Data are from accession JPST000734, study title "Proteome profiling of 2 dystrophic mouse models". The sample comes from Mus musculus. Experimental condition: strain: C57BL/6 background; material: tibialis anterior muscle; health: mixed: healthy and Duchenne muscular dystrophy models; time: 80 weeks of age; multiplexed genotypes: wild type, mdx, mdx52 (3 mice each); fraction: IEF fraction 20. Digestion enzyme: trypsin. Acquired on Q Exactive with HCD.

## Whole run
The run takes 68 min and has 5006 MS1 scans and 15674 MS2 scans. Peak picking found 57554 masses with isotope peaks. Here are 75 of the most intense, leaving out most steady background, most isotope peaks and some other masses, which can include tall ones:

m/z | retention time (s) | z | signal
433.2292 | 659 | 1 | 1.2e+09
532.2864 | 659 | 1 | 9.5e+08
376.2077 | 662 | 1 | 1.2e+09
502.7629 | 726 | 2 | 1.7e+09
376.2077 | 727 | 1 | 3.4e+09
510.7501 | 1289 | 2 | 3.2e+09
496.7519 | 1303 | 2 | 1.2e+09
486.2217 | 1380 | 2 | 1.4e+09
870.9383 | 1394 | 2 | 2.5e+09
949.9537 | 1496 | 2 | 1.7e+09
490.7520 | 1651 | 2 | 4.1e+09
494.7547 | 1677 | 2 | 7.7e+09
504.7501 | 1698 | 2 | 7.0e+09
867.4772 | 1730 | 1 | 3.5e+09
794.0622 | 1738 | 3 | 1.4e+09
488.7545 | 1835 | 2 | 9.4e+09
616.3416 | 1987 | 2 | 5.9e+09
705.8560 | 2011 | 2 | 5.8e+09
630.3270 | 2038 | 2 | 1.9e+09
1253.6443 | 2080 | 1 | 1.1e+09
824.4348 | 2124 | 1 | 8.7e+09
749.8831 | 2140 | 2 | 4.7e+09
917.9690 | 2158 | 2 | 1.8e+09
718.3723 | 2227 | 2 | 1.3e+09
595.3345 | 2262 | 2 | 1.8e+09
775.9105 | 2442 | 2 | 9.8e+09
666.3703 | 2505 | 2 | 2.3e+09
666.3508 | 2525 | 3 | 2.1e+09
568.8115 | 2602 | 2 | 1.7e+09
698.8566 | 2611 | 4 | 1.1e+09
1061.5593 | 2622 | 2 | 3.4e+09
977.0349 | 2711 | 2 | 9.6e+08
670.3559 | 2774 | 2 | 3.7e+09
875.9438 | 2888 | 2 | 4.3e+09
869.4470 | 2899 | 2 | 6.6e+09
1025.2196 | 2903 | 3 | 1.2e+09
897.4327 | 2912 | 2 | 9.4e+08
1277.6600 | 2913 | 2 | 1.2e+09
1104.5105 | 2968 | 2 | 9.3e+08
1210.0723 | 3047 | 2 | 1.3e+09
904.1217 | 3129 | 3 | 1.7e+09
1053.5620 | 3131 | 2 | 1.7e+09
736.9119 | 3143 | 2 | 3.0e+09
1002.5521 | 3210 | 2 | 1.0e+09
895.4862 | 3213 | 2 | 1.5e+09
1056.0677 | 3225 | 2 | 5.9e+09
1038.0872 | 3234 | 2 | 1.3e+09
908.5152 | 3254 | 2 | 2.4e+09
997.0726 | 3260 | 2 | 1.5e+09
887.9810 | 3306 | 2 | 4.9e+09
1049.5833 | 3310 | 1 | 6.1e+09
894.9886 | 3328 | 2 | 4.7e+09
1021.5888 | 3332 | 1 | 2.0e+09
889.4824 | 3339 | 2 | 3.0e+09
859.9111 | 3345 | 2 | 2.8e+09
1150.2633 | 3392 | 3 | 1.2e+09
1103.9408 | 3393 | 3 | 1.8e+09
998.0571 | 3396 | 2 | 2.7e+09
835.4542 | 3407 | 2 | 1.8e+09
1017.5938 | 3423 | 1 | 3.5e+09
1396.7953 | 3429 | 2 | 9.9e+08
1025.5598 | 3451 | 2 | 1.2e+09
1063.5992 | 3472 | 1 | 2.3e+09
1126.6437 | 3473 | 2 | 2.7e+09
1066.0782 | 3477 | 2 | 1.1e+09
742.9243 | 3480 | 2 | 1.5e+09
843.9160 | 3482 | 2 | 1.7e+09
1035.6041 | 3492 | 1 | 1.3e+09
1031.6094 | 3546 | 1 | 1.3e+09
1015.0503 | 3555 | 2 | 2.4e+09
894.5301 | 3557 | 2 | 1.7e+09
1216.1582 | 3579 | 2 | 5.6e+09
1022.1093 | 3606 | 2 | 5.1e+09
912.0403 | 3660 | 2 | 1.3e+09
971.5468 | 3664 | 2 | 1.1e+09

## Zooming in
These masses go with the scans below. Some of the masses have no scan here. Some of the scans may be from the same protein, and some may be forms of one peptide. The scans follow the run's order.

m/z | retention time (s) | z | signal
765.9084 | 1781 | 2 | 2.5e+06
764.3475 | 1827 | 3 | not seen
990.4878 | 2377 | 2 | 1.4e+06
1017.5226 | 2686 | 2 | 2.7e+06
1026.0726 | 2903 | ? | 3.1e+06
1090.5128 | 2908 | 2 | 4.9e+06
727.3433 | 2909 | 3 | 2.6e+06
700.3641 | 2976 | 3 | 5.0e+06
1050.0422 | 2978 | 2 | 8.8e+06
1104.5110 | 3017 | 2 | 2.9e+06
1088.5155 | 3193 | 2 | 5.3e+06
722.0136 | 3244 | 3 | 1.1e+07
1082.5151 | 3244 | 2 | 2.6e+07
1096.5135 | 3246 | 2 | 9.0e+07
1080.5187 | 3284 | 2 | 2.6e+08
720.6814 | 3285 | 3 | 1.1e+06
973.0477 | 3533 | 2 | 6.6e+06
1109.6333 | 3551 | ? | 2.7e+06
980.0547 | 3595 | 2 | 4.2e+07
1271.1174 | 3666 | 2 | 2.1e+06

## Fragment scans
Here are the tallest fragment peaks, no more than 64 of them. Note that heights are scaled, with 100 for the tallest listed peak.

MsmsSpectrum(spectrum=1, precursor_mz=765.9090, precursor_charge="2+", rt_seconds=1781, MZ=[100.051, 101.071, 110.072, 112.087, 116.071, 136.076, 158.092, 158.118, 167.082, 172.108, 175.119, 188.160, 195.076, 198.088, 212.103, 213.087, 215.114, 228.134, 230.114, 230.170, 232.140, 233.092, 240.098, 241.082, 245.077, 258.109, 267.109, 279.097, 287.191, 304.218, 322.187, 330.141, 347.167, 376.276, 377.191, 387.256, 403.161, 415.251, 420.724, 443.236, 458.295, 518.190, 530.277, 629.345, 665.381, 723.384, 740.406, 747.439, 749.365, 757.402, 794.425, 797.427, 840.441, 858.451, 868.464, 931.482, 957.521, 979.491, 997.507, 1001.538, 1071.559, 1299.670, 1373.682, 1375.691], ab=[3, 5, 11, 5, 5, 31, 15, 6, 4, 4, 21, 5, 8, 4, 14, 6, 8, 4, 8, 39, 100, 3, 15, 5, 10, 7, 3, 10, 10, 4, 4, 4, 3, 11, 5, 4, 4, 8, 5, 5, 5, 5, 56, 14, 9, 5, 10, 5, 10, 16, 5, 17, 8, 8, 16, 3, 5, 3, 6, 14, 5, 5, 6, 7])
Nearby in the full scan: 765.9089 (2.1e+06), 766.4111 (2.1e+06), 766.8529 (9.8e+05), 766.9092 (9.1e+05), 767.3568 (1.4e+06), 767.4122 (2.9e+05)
Fragment assignments: y1 = 175.119 | y2 = 232.140 | y3 = 347.167 | y9 = 1001.538 | b1 = 287.191 | b2 = 415.251 | b3 = 530.277 | b4 = 629.345 | b5 = 757.402 | b6 = 858.451 | b7 = 957.521 | b8 = 1071.559 | b10 = 1299.670 | y1-NH3 = 158.092 | y2-NH3 = 215.114 | y3-NH3 = 330.141 | b6-H2O = 840.441 | a2 = 387.256 | int(QT-H2O) = 212.103 | int(VQ) = 228.134 | int(QT) = 230.114 | immonium Q = 101.071 | immonium R-NH3 = 112.087 | whole tag = 230.170
Leading candidate: [TMT6plex]-GQDVQTVNIDGR
Confidence: confident

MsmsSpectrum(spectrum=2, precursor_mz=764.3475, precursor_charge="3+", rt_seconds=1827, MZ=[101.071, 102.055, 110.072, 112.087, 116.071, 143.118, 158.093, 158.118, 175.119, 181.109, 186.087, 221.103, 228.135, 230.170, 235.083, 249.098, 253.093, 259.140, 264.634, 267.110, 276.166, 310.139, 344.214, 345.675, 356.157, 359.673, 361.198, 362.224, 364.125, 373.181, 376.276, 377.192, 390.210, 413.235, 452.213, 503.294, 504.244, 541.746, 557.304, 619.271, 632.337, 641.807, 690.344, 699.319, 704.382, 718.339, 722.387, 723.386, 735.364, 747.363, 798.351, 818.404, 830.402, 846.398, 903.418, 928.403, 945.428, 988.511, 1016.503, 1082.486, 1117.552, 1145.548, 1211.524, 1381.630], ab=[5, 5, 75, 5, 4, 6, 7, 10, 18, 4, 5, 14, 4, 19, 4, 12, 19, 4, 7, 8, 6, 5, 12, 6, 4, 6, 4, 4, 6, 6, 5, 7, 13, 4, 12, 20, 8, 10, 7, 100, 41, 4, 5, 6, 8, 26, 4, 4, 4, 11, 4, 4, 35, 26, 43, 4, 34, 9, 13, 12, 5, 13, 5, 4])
Fragment assignments: y1 = 175.119 | y2 = 276.166 | y3 = 390.210 | y4 = 503.294 | y5 = 632.337 | y6 = 747.363 | b1 = 344.214 | b2 = 504.244 | b3 = 619.271 | b4 = 718.339 | b5 = 846.398 | b6 = 903.418 | b7 = 1016.503 | b8 = 1145.548 | b9++ = 641.807 | b10++ = 699.319 | y1-NH3 = 158.093 | y2-NH3 = 259.140 | y3-NH3 = 373.181 | y7-CH4SO = 830.402 | y8-CH4SO = 945.428 | y9-CH4SO = 1082.486 | y10-CH4SO = 1211.524 | y12-CH4SO = 1381.630 | a4 = 690.344 | a5 = 818.404 | a7 = 988.511 | a8 = 1117.552 | int(QG) = 186.087 | int(VQ) = 228.135 | int(EH-H2O) = 249.098 | int(HD) = 253.093 | int(EH) = 267.110 | immonium Q = 101.071 | immonium E = 102.055 | immonium H = 110.072 | immonium R-NH3 = 112.087 | whole tag = 230.170
Leading candidate: [TMT6plex]-NC[Carbamidomethyl]DVQGLEHDM[Oxidation]DEINTR
Confidence: confident

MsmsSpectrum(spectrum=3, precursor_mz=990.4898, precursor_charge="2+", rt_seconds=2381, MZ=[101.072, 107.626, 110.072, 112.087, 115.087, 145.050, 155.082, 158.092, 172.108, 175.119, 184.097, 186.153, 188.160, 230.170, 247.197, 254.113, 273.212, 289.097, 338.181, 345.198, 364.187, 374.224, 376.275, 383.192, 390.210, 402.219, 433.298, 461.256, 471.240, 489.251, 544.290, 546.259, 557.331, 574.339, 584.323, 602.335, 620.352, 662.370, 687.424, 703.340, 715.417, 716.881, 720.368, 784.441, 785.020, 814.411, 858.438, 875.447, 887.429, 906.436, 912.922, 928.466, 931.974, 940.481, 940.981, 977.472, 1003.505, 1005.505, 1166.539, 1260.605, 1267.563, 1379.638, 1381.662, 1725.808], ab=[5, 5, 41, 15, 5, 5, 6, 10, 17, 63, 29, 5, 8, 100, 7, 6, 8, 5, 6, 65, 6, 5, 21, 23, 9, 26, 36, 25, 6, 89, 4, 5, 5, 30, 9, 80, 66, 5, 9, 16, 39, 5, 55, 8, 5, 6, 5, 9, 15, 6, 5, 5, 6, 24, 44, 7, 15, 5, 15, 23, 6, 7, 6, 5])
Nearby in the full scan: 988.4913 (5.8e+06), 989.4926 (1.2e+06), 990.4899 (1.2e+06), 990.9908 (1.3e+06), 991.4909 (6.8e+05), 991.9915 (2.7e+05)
Fragment assignments: y1 = 175.119 | y2 = 338.181 | y5 = 720.368 | y7 = 906.436 | y8 = 977.472 | b1 = 345.198 | b2 = 402.219 | b3 = 489.251 | b4 = 602.335 | b5 = 715.417 | b6 = 875.447 | b7 = 1003.505 | b10 = 1260.605 | y1-NH3 = 158.092 | y5-NH3 = 703.340 | b3-H2O = 471.240 | b4-H2O = 584.323 | a2 = 374.224 | a3 = 461.256 | a4 = 574.339 | a5 = 687.424 | int(PG) = 155.082 | int(C[Carbamidomethyl]Q) = 289.097 | int(PGK[Succinyl]) = 383.192 | int(PGK[Succinyl]Y) = 546.259 | immonium Q = 101.072 | immonium R-NH3 = 112.087 | whole tag = 230.170
Leading candidate: [TMT6plex]-DGSLIC[Carbamidomethyl]QAGEPGK[Succinyl]YR
Confidence: fairly confident

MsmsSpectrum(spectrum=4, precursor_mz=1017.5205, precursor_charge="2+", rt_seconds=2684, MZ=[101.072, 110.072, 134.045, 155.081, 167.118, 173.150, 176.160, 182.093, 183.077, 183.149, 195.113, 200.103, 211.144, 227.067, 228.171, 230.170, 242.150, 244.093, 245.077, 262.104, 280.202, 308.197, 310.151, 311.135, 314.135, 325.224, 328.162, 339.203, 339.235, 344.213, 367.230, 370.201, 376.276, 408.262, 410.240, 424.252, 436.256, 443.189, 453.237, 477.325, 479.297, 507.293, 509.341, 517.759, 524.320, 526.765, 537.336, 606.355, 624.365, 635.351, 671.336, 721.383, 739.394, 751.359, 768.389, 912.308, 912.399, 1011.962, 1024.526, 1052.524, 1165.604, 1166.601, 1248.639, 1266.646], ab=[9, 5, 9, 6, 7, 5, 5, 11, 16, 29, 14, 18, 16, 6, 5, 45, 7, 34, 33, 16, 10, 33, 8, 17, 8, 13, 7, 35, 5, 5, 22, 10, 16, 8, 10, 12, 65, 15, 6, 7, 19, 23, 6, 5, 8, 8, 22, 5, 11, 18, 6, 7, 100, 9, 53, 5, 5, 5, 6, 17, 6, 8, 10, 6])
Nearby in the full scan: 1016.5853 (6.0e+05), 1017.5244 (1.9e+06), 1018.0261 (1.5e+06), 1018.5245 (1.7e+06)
Fragment assignments: y1 = 134.045 | y2 = 262.104 | y6 = 671.336 | y7 = 768.389 | b1 = 367.230 | b2 = 424.252 | b3 = 537.336 | b4 = 624.365 | b5 = 739.394 | b8 = 1052.524 | b8++ = 526.765 | b9 = 1165.604 | b10 = 1266.646 | y2-H2O = 244.093 | y2-NH3 = 245.077 | y4-H2O = 443.189 | y7-NH3 = 751.359 | b4-H2O = 606.355 | b5-H2O = 721.383 | b8-H2O++ = 517.759 | b10-H2O = 1248.639 | a1 = 339.235 | a3 = 509.341 | a8 = 1024.526 | int(PP-CO) = 167.118 | int(PI-CO) = 183.149 | int(PP) = 195.113 | int(QA) = 200.103 | int(PI) = 211.144 | int(IQ) = 242.150 | int(PPI) = 308.197 | int(PSE) = 314.135 | int(QAQ) = 328.162 | int(PIQ) = 339.203 | int(PIQA) = 410.240 | int(PPIQ) = 436.256 | int(PPIQA) = 507.293 | int(PPIQAQ) = 635.351 | immonium Q = 101.072 | immonium H = 110.072 | whole tag = 230.170 | b9 isotope = 1166.601
Leading candidate: [TMT6plex]-HGLSDPSEITPPIQAQD
Confidence: confident

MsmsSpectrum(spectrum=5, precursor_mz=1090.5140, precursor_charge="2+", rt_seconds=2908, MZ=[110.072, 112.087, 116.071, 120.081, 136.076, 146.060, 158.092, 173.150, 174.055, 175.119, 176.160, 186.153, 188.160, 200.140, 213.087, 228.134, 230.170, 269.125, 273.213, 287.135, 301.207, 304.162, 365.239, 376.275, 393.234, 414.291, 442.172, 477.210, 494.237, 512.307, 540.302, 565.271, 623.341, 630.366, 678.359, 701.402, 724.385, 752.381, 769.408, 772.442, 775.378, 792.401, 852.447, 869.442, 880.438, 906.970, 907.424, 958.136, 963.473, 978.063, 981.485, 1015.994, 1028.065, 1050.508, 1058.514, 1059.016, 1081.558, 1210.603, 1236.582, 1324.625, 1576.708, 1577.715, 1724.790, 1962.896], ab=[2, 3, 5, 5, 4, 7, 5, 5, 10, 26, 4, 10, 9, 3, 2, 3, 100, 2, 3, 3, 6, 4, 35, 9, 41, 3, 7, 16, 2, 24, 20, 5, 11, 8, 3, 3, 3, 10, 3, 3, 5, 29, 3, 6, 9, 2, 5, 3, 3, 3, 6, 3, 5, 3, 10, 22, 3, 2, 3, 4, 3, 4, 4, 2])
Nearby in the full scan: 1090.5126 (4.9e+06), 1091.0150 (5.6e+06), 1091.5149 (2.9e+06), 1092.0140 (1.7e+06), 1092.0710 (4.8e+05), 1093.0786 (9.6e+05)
Fragment assignments: y1 = 175.119 | y2 = 304.162 | y3 = 494.237 | y4 = 565.271 | y5 = 678.359 | y6 = 792.401 | y7 = 907.424 | y10 = 1236.582 | b1 = 393.234 | b2 = 540.302 | y1-NH3 = 158.092 | y2-NH3 = 287.135 | y3-NH3 = 477.210 | y6-NH3 = 775.378 | b3-CH4SO = 623.341 | b4-CH4SO = 752.381 | b5-CH4SO = 880.438 | b6-CH4SO = 981.485 | b9-CH4SO = 1324.625 | a1 = 365.239 | a2 = 512.307 | p-CH4SO++ = 1058.514 | int(NL-CO) = 200.140 | int(NL) = 228.134 | immonium R-NH3 = 112.087 | immonium F = 120.081 | immonium Y = 136.076 | whole tag = 230.170 | p-CH4SO++ isotope = 1059.016
Leading candidate: [TMT6plex]-YFM[Oxidation]EQTVEDNLAW[Trp->Kynurenin]ER
Confidence: fairly confident

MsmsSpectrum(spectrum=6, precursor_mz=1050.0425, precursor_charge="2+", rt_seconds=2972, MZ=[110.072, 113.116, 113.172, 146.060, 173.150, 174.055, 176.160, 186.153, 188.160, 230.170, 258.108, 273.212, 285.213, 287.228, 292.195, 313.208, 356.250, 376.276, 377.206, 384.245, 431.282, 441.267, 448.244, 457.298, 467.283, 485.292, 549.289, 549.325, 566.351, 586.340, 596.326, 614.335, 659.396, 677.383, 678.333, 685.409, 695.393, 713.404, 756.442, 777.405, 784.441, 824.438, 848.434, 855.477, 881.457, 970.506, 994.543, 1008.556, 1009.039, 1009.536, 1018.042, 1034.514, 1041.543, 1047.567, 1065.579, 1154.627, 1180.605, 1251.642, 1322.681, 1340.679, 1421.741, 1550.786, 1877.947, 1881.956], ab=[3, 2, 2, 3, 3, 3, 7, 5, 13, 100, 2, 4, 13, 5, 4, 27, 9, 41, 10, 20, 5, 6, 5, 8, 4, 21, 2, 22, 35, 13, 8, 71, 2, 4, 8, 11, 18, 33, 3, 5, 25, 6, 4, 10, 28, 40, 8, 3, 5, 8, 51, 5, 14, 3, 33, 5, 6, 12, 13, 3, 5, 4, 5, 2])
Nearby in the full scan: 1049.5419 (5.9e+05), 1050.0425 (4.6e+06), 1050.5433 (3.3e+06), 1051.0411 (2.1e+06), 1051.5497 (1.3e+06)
Fragment assignments: y1 = 376.276 | y2 = 566.351 | y3 = 695.393 | y4 = 824.438 | y5 = 881.457 | y6 = 994.543 | y7 = 1065.579 | y8 = 1180.605 | y9 = 1251.642 | y10 = 1322.681 | y11 = 1421.741 | y12 = 1550.786 | b1 = 377.206 | b2 = 448.244 | b3 = 549.289 | b4 = 678.333 | b5 = 777.405 | b6 = 848.434 | y2-NH3 = 549.325 | y3-H2O = 677.383 | y7-H2O = 1047.567 | b2-CH4SO = 384.245 | b3-CH4SO = 485.292 | b4-CH4SO = 614.335 | b5-CH4SO = 713.404 | b6-CH4SO = 784.441 | b7-CH4SO = 855.477 | b8-CH4SO = 970.506 | b9-CH4SO = 1041.543 | b10-CH4SO = 1154.627 | p-CH4SO++ = 1018.042 | int(AAD) = 258.108 | whole tag = 230.170
Leading candidate: [TMT6plex]-M[Oxidation]ATEVAADALGEEW[Trp->Kynurenin]K[TMT6plex]
Confidence: fairly confident

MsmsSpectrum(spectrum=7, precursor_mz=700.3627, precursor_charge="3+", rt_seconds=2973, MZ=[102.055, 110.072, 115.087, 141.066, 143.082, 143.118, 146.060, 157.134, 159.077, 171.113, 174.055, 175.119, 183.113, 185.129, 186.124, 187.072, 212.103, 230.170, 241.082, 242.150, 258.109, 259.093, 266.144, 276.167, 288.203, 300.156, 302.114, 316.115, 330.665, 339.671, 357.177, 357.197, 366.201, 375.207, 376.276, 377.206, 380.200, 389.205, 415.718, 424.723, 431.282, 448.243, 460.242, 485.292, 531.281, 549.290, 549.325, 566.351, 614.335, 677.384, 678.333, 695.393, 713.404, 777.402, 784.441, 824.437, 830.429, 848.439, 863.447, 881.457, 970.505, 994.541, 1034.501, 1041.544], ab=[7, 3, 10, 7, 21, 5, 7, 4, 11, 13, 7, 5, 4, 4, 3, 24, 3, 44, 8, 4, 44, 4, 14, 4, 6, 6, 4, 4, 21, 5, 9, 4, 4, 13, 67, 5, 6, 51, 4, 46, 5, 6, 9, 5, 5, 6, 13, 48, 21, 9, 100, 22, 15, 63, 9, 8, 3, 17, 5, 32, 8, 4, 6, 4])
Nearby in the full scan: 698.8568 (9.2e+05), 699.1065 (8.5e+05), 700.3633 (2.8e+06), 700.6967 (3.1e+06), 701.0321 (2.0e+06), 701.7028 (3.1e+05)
Same neutral mass as scan 6, in a different charge state and at about the same time. Shared peaks include that scan's b5, b6, y1, y2, y3, y4, y5 and y6.
Fragment assignments: y1 = 376.276 | y2 = 566.351 | y3 = 695.393 | y4 = 824.437 | y5 = 881.457 | y6 = 994.541 | b1 = 377.206 | b2 = 448.243 | b3 = 549.290 | b4 = 678.333 | b5 = 777.402 | b6 = 848.439 | b8 = 1034.501 | y2-NH3 = 549.325 | y3-H2O = 677.384 | y5-H2O = 863.447 | b3-CH4SO = 485.292 | b3-H2O = 531.281 | b4-CH4SO = 614.335 | b5-CH4SO = 713.404 | b6-CH4SO = 784.441 | b6-H2O = 830.429 | b8-CH4SO = 970.505 | b9-CH4SO = 1041.544 | int(AA-CO) = 115.087 | int(AA) = 143.082 | int(VA-CO) = 143.118 | int(AL-CO) = 157.134 | int(AD-CO) = 159.077 | int(VA) = 171.113 | int(AL) = 185.129 | int(AD) = 187.072 | int(EE-H2O) = 241.082 | int(VAA) = 242.150 | int(AAD) = 258.109 | int(EE) = 259.093 | int(EVA) = 300.156 | int(GEE) = 316.115 | int(VAAD) = 357.177 | immonium E = 102.055 | whole tag = 230.170
Leading candidate: [TMT6plex]-M[Oxidation]ATEVAADALGEEW[Trp->Kynurenin]K[TMT6plex]
Confidence: fairly confident

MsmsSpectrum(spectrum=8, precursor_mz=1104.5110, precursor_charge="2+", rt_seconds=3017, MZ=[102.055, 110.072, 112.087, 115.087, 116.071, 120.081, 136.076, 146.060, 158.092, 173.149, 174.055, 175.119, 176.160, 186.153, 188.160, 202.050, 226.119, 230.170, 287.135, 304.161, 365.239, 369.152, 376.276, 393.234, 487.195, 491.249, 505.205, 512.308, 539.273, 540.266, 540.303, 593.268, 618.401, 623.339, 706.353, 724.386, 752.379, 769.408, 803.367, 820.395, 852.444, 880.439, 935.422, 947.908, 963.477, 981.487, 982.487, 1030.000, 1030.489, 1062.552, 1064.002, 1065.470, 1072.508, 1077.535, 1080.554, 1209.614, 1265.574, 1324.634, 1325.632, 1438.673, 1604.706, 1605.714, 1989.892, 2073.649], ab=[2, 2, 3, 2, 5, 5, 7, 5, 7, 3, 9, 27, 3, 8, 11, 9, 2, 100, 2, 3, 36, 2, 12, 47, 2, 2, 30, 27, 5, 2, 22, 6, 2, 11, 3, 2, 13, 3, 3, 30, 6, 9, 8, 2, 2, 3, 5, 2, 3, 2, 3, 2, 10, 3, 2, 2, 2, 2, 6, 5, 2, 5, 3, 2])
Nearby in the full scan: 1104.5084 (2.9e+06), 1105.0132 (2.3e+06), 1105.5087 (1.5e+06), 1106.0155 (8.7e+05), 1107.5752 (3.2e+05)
Against scan 5, the neutral mass is about 27.99 Da heavier. The peaks in common include that scan's b1, b2, y1 and y2. Shifted by that mass: that scan's y4 to 593.268, y5 to 706.353, y6 to 820.395, y7 to 935.422.
Fragment assignments: y1 = 175.119 | y2 = 304.161 | y4 = 593.268 | y5 = 706.353 | y6 = 820.395 | y7 = 935.422 | b1 = 393.234 | b2 = 540.303 | y1-NH3 = 158.092 | y2-NH3 = 287.135 | y3-NH3 = 505.205 | y6-NH3 = 803.367 | b3-CH4SO = 623.339 | b4-CH4SO = 752.379 | b5-CH4SO = 880.439 | b6-CH4SO = 981.487 | b7-CH4SO = 1080.554 | b9-CH4SO = 1324.634 | b10-CH4SO = 1438.673 | a1 = 365.239 | a2 = 512.308 | p-CH4SO++ = 1072.508 | immonium E = 102.055 | immonium R-NH3 = 112.087 | immonium F = 120.081 | immonium Y = 136.076 | whole tag = 230.170
Leading candidate: [TMT6plex]-YFM[Oxidation]EQTVEDNLAW[Dioxidation]ER
Confidence: fairly confident

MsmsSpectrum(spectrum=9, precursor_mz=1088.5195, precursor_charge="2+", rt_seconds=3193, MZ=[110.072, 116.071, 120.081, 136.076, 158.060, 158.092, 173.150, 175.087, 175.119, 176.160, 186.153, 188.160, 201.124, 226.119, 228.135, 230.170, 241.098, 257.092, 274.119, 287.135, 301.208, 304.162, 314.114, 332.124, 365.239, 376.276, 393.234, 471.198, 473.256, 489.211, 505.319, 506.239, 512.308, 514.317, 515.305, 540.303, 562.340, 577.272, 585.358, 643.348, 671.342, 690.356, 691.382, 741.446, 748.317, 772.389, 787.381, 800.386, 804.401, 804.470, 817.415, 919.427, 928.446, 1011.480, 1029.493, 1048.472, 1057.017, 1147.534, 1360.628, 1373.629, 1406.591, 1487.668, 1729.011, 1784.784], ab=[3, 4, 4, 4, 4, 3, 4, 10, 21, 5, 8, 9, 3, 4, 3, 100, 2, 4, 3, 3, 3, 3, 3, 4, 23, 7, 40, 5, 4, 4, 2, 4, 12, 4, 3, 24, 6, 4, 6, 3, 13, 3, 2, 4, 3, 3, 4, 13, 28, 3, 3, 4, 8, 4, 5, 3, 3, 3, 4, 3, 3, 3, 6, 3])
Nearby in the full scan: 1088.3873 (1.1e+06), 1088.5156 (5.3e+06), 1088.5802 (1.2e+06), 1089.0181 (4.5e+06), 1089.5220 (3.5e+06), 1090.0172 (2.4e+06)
Against scan 5, the neutral mass is about 3.99 Da lighter. Recurring here: scan 5's b1, b2, y1 and y2.
Fragment assignments: y1 = 175.119 | y2 = 304.162 | y3 = 506.239 | y4 = 577.272 | y5 = 690.356 | y6 = 804.401 | y7 = 919.427 | y8 = 1048.472 | y9 = 1147.534 | b1 = 393.234 | b2 = 540.303 | b3 = 671.342 | b4 = 800.386 | b5 = 928.446 | b6 = 1029.493 | y1-NH3 = 158.092 | y2-NH3 = 287.135 | y3-NH3 = 489.211 | y6-NH3 = 787.381 | y12-H2O = 1487.668 | b6-H2O = 1011.480 | a1 = 365.239 | a2 = 512.308 | a3 = 643.348 | a4 = 772.389 | int(TV) = 201.124 | int(NL) = 228.135 | int(AW[Oxidation]) = 274.119 | int(W[Oxidation]E-H2O) = 314.114 | int(W[Oxidation]E) = 332.124 | immonium F = 120.081 | immonium Y = 136.076 | whole tag = 230.170
Leading candidate: [TMT6plex]-YFMEQTVEDNLAW[Oxidation]ER
Confidence: fairly confident

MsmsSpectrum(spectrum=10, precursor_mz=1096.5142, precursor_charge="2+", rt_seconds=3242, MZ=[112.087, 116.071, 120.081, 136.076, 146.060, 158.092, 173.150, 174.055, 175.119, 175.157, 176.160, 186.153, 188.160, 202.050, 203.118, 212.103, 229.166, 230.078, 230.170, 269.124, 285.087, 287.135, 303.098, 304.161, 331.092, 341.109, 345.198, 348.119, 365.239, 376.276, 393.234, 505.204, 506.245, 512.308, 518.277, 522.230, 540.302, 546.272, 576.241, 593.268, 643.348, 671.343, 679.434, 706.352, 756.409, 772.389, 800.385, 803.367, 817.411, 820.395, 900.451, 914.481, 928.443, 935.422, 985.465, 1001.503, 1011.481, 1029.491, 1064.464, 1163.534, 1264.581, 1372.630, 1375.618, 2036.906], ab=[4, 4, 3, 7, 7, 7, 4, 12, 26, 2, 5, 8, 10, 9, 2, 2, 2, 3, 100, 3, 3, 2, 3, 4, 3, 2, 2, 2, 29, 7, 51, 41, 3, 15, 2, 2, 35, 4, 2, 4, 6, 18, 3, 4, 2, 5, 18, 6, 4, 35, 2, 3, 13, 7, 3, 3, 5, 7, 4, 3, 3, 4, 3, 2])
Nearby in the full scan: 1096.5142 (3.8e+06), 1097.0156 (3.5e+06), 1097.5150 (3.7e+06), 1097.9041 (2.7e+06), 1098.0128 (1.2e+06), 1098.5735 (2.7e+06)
Compared with scan 8, this peptide measures about 15.99 Da lighter. The peaks in common include scan 8's b1, b2, y1, y2, y4, y5, y6 and y7.
Fragment assignments: y1 = 175.119 | y2 = 304.161 | y3 = 522.230 | y4 = 593.268 | y5 = 706.352 | y6 = 820.395 | y7 = 935.422 | y8 = 1064.464 | y9 = 1163.534 | y10 = 1264.581 | b1 = 393.234 | b2 = 540.302 | b3 = 671.343 | b4 = 800.385 | b5 = 928.443 | b6 = 1029.491 | b9 = 1372.630 | y1-NH3 = 158.092 | y2-NH3 = 287.135 | y3-NH3 = 505.204 | y4-NH3 = 576.241 | y6-NH3 = 803.367 | y11-NH3 = 1375.618 | b6-H2O = 1011.481 | a1 = 365.239 | a2 = 512.308 | a3 = 643.348 | a4 = 772.389 | a5 = 900.451 | a6 = 1001.503 | int(DN) = 230.078 | int(W[Dioxidation]E) = 348.119 | immonium R-NH3 = 112.087 | immonium F = 120.081 | immonium Y = 136.076 | whole tag = 230.170
Leading candidate: [TMT6plex]-YFMEQTVEDNLAW[Dioxidation]ER
Confidence: fairly confident

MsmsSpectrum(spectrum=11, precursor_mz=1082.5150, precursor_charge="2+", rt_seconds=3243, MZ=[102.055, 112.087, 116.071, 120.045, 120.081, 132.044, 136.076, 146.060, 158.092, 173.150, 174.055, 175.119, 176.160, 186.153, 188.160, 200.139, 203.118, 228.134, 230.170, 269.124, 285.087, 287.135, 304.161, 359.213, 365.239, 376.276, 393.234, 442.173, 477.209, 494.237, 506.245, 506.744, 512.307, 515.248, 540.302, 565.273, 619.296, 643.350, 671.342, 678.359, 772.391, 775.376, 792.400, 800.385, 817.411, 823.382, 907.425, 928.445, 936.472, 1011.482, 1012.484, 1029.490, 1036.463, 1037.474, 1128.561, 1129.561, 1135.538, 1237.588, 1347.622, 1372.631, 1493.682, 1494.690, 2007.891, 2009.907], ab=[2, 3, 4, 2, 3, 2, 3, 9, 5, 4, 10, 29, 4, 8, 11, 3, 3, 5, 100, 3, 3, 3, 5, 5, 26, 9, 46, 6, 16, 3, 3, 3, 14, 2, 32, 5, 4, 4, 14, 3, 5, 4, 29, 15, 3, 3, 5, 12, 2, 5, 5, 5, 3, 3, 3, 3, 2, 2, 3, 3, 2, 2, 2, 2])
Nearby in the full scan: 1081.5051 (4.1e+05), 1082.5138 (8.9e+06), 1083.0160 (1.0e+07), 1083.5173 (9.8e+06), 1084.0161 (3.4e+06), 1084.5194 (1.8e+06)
Against scan 5, the neutral mass is about 16.00 Da lighter. Shared peaks include scan 5's b2, y1, y2, y3, y4, y5, y6 and y7.
Fragment assignments: y1 = 175.119 | y2 = 304.161 | y3 = 494.237 | y4 = 565.273 | y5 = 678.359 | y6 = 792.400 | y7 = 907.425 | y8 = 1036.463 | y9 = 1135.538 | y12 = 1493.682 | b1 = 393.234 | b2 = 540.302 | b3 = 671.342 | b4 = 800.385 | b5 = 928.445 | b6 = 1029.490 | b7 = 1128.561 | b9 = 1372.631 | y1-NH3 = 158.092 | y2-NH3 = 287.135 | y3-NH3 = 477.209 | y6-NH3 = 775.376 | y11-NH3 = 1347.622 | b6-H2O = 1011.482 | a1 = 365.239 | a2 = 512.307 | a3 = 643.350 | a4 = 772.391 | int(NL-CO) = 200.139 | int(NL) = 228.134 | immonium E = 102.055 | immonium R-NH3 = 112.087 | immonium F = 120.081 | immonium Y = 136.076 | whole tag = 230.170 | b6-H2O isotope = 1012.484 | y8 isotope = 1037.474 | b7 isotope = 1129.561 | y12 isotope = 1494.690
Leading candidate: [TMT6plex]-YFMEQTVEDNLAW[Trp->Kynurenin]ER
Confidence: fairly confident

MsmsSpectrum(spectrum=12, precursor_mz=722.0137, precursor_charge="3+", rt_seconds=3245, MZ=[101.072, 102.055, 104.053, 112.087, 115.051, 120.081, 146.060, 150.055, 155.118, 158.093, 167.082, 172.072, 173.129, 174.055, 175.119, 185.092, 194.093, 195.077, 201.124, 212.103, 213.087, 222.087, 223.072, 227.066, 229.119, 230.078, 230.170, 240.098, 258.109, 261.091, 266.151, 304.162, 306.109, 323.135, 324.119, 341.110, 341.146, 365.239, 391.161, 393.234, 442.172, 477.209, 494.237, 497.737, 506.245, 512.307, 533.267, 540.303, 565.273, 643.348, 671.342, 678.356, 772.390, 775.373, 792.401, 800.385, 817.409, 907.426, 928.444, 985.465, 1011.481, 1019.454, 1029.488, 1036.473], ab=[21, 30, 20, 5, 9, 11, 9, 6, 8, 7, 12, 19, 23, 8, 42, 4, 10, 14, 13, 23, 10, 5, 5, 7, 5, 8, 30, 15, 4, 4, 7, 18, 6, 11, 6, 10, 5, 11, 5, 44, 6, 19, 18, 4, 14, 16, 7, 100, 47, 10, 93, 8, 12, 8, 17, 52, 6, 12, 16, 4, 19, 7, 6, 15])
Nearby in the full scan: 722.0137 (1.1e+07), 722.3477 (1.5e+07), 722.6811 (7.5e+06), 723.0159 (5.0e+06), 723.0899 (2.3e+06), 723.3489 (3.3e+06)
The same neutral mass as scan 11, at another charge and at about the same time. Recurring here: that scan's y1, y2, y3, y4, y5, y6, y7 and y8.
Fragment assignments: y1 = 175.119 | y2 = 304.162 | y3 = 494.237 | y4 = 565.273 | y5 = 678.356 | y6 = 792.401 | y7 = 907.426 | y8 = 1036.473 | b1 = 393.234 | b2 = 540.303 | b3 = 671.342 | b4 = 800.385 | b5 = 928.444 | b6 = 1029.488 | y1-NH3 = 158.093 | y3-NH3 = 477.209 | y6-NH3 = 775.373 | b6-H2O = 1011.481 | a1 = 365.239 | a2 = 512.307 | a3 = 643.348 | a4 = 772.390 | int(TV-CO) = 173.129 | int(TV) = 201.124 | int(VE) = 229.119 | int(DN) = 230.078 | int(EQ-H2O) = 240.098 | int(EQ) = 258.109 | int(ME) = 261.091 | int(AW[Trp->Kynurenin]E) = 391.161 | immonium Q = 101.072 | immonium E = 102.055 | immonium M = 104.053 | immonium R-NH3 = 112.087 | immonium F = 120.081 | whole tag = 230.170
Leading candidate: [TMT6plex]-YFMEQTVEDNLAW[Trp->Kynurenin]ER
Confidence: fairly confident

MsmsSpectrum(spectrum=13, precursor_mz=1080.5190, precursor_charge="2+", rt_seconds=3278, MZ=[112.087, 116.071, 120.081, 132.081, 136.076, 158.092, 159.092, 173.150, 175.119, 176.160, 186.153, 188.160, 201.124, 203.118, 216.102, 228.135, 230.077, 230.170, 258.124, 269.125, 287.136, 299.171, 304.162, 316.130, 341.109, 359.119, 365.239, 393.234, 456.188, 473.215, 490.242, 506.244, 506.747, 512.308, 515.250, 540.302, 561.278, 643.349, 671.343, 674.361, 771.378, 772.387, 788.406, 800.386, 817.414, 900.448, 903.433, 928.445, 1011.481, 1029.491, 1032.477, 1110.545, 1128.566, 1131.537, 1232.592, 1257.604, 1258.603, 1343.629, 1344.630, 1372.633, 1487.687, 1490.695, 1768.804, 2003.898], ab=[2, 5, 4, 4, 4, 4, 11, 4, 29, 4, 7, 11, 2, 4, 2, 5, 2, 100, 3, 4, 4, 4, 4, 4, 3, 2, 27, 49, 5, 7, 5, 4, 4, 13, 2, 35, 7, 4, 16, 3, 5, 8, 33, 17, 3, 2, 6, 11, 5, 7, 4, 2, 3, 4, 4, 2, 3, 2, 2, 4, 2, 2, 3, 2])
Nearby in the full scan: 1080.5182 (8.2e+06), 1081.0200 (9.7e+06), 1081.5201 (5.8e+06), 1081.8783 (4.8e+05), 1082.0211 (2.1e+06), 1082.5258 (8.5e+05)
Compared with scan 11, this peptide measures about 3.99 Da lighter. Recurring here: that scan's b3, b4, b5, b6, b7, b9, y1 and y2. Shifted by that mass: scan 11's y3 to 490.242, y4 to 561.278, y5 to 674.361, y6 to 788.406, y7 to 903.433.
Fragment assignments: y1 = 175.119 | y2 = 304.162 | y3 = 490.242 | y4 = 561.278 | y5 = 674.361 | y6 = 788.406 | y7 = 903.433 | y8 = 1032.477 | y9 = 1131.537 | y10 = 1232.592 | b1 = 393.234 | b2 = 540.302 | b3 = 671.343 | b4 = 800.386 | b5 = 928.445 | b6 = 1029.491 | b7 = 1128.566 | b8 = 1257.604 | b9 = 1372.633 | y1-NH3 = 158.092 | y2-NH3 = 287.136 | y3-NH3 = 473.215 | y6-NH3 = 771.378 | y11-NH3 = 1343.629 | b6-H2O = 1011.481 | b7-H2O = 1110.545 | a1 = 365.239 | a2 = 512.308 | a3 = 643.349 | a4 = 772.387 | a5 = 900.448 | a9 = 1344.630 | int(TV) = 201.124 | int(NL) = 228.135 | int(DN) = 230.077 | int(AW) = 258.124 | int(NLA) = 299.171 | int(WE) = 316.130 | int(EDN-H2O) = 341.109 | int(EDN) = 359.119 | immonium R-NH3 = 112.087 | immonium F = 120.081 | immonium Y = 136.076 | immonium W = 159.092 | whole tag = 230.170 | b8 isotope = 1258.603
Leading candidate: [TMT6plex]-YFMEQTVEDNLAWER
Confidence: confident

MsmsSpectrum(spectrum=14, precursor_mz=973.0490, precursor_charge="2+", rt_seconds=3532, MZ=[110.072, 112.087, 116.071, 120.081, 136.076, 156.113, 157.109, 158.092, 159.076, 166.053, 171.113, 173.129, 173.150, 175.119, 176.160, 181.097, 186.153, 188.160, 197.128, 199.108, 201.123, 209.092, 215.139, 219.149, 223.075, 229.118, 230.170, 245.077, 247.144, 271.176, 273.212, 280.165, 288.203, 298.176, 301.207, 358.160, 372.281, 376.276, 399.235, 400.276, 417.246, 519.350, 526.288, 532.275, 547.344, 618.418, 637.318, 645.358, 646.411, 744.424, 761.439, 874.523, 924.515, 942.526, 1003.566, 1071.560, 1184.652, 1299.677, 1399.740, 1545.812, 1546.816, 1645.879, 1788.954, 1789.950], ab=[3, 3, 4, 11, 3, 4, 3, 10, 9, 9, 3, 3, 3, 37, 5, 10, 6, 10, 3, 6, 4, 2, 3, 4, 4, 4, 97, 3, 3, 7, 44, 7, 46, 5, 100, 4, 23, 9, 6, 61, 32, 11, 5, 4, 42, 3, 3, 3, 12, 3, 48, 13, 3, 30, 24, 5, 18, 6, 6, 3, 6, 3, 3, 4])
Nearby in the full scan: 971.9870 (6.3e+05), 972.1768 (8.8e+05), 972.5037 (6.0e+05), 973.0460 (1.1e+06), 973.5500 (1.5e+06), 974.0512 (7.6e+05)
Fragment assignments: y1 = 175.119 | y2 = 288.203 | y3 = 417.246 | y4 = 532.275 | y5 = 645.358 | y6 = 744.424 | y8 = 942.526 | y9 = 1071.560 | y10 = 1184.652 | y11 = 1299.677 | y13 = 1545.812 | b1 = 301.207 | b2 = 400.276 | b3 = 547.344 | b4 = 646.411 | b5 = 761.439 | b6 = 874.523 | b7 = 1003.566 | y1-H2O = 157.109 | y1-NH3 = 158.092 | y2-NH3 = 271.176 | y3-H2O = 399.235 | y8-H2O = 924.515 | a1 = 273.212 | a2 = 372.281 | a3 = 519.350 | a4 = 618.418 | int(PT-CO) = 171.113 | int(TV-CO) = 173.129 | int(PT-H2O) = 181.097 | int(PT) = 199.108 | int(TV) = 201.123 | int(VF-CO) = 219.149 | int(DL) = 229.118 | int(DE) = 245.077 | int(VF) = 247.144 | int(PTV-H2O) = 280.165 | int(PTV) = 298.176 | int(DLE) = 358.160 | int(PTVID) = 526.288 | immonium R-NH3 = 112.087 | immonium F = 120.081 | whole tag = 230.170
Leading candidate: [TMT6plex]-AVFVDLEPTVIDEIR
Confidence: confident

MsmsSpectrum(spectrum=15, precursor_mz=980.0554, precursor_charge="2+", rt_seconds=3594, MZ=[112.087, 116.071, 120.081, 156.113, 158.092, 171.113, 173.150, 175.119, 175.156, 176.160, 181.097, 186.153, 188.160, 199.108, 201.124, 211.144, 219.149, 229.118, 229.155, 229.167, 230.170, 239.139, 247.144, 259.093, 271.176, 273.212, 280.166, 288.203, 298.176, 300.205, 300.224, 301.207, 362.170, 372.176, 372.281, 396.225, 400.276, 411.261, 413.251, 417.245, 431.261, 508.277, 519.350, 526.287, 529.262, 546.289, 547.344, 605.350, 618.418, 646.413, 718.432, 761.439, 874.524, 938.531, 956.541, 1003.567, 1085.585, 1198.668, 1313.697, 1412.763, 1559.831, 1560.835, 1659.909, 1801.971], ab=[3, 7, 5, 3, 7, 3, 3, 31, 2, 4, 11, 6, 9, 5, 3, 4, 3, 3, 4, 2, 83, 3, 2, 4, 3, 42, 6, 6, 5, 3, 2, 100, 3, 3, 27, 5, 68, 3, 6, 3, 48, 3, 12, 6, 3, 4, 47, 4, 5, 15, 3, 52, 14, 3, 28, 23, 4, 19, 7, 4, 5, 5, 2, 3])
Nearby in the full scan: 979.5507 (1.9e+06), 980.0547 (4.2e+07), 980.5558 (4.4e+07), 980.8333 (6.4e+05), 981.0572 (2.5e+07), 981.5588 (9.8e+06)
Against scan 14, the neutral mass is about 14.01 Da heavier. The peaks in common include scan 14's b2, b3, b4, b5, b6, b7, y1 and y2. Moved by the same mass: scan 14's y3 to 431.261, y4 to 546.289, y8 to 956.541, y9 to 1085.585, y10 to 1198.668.
Fragment assignments: y1 = 175.119 | y2 = 288.203 | y3 = 431.261 | y4 = 546.289 | y8 = 956.541 | y9 = 1085.585 | y10 = 1198.668 | y11 = 1313.697 | y12 = 1412.763 | y13 = 1559.831 | b1 = 301.207 | b2 = 400.276 | b3 = 547.344 | b4 = 646.413 | b5 = 761.439 | b6 = 874.524 | b7 = 1003.567 | y1-NH3 = 158.092 | y2-NH3 = 271.176 | y3-H2O = 413.251 | y4-NH3 = 529.262 | y8-H2O = 938.531 | a1 = 273.212 | a2 = 372.281 | a3 = 519.350 | a4 = 618.418 | int(PT-CO) = 171.113 | int(PT-H2O) = 181.097 | int(PT) = 199.108 | int(TV) = 201.124 | int(VF-CO) = 219.149 | int(DL) = 229.118 | int(VF) = 247.144 | int(DE[Methyl]) = 259.093 | int(PTV-H2O) = 280.166 | int(PTV) = 298.176 | int(FVD) = 362.170 | int(IDE[Methyl]) = 372.176 | int(PTVI) = 411.261 | int(PTVID) = 526.287 | immonium R-NH3 = 112.087 | immonium F = 120.081 | whole tag = 230.170 | y13 isotope = 1560.835
Leading candidate: [TMT6plex]-AVFVDLEPTVIDE[Methyl]IR
Confidence: fairly confident

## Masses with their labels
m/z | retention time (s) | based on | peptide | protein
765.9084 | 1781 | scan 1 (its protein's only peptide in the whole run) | [TMT6plex]-GQDVQTVNIDGR | Skt (rests on one peptide)
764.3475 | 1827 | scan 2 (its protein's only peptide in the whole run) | [TMT6plex]-NC[Carbamidomethyl]DVQGLEHDM[Oxidation]DEINTR | Macf1 (rests on one peptide)
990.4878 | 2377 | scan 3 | [TMT6plex]-DGSLIC[Carbamidomethyl]QAGEPGK[Succinyl]YR | Myom2
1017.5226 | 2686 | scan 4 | [TMT6plex]-HGLSDPSEITPPIQAQD | Myom2
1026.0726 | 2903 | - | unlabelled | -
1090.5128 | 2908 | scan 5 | [TMT6plex]-YFM[Oxidation]EQTVEDNLAW[Trp->Kynurenin]ER | Myom2
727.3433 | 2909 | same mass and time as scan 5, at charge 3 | [TMT6plex]-YFM[Oxidation]EQTVEDNLAW[Trp->Kynurenin]ER | Myom2
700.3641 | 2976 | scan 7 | [TMT6plex]-M[Oxidation]ATEVAADALGEEW[Trp->Kynurenin]K[TMT6plex] | Rps6
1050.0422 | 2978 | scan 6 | [TMT6plex]-M[Oxidation]ATEVAADALGEEW[Trp->Kynurenin]K[TMT6plex] | Rps6
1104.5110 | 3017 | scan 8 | [TMT6plex]-YFM[Oxidation]EQTVEDNLAW[Dioxidation]ER | Myom2
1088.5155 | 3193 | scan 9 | [TMT6plex]-YFMEQTVEDNLAW[Oxidation]ER | Myom2
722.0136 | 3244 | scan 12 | [TMT6plex]-YFMEQTVEDNLAW[Trp->Kynurenin]ER | Myom2
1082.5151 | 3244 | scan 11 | [TMT6plex]-YFMEQTVEDNLAW[Trp->Kynurenin]ER | Myom2
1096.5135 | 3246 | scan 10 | [TMT6plex]-YFMEQTVEDNLAW[Dioxidation]ER | Myom2
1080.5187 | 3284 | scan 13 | [TMT6plex]-YFMEQTVEDNLAWER | Myom2
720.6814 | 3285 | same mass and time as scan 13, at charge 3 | [TMT6plex]-YFMEQTVEDNLAWER | Myom2
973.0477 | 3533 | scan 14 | [TMT6plex]-AVFVDLEPTVIDEIR | Tuba4a
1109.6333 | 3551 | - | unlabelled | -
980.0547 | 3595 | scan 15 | [TMT6plex]-AVFVDLEPTVIDE[Methyl]IR | Tuba4a
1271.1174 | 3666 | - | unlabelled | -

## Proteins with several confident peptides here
- Scans 3, 4, 5, 8, 9, 10, 11, 12 and 13: 3 peptides of Myomesin 2 (Myom2, Q14BI5). These scans cover residues 129-143, 190-204 and 591-607 of its 1463 residues.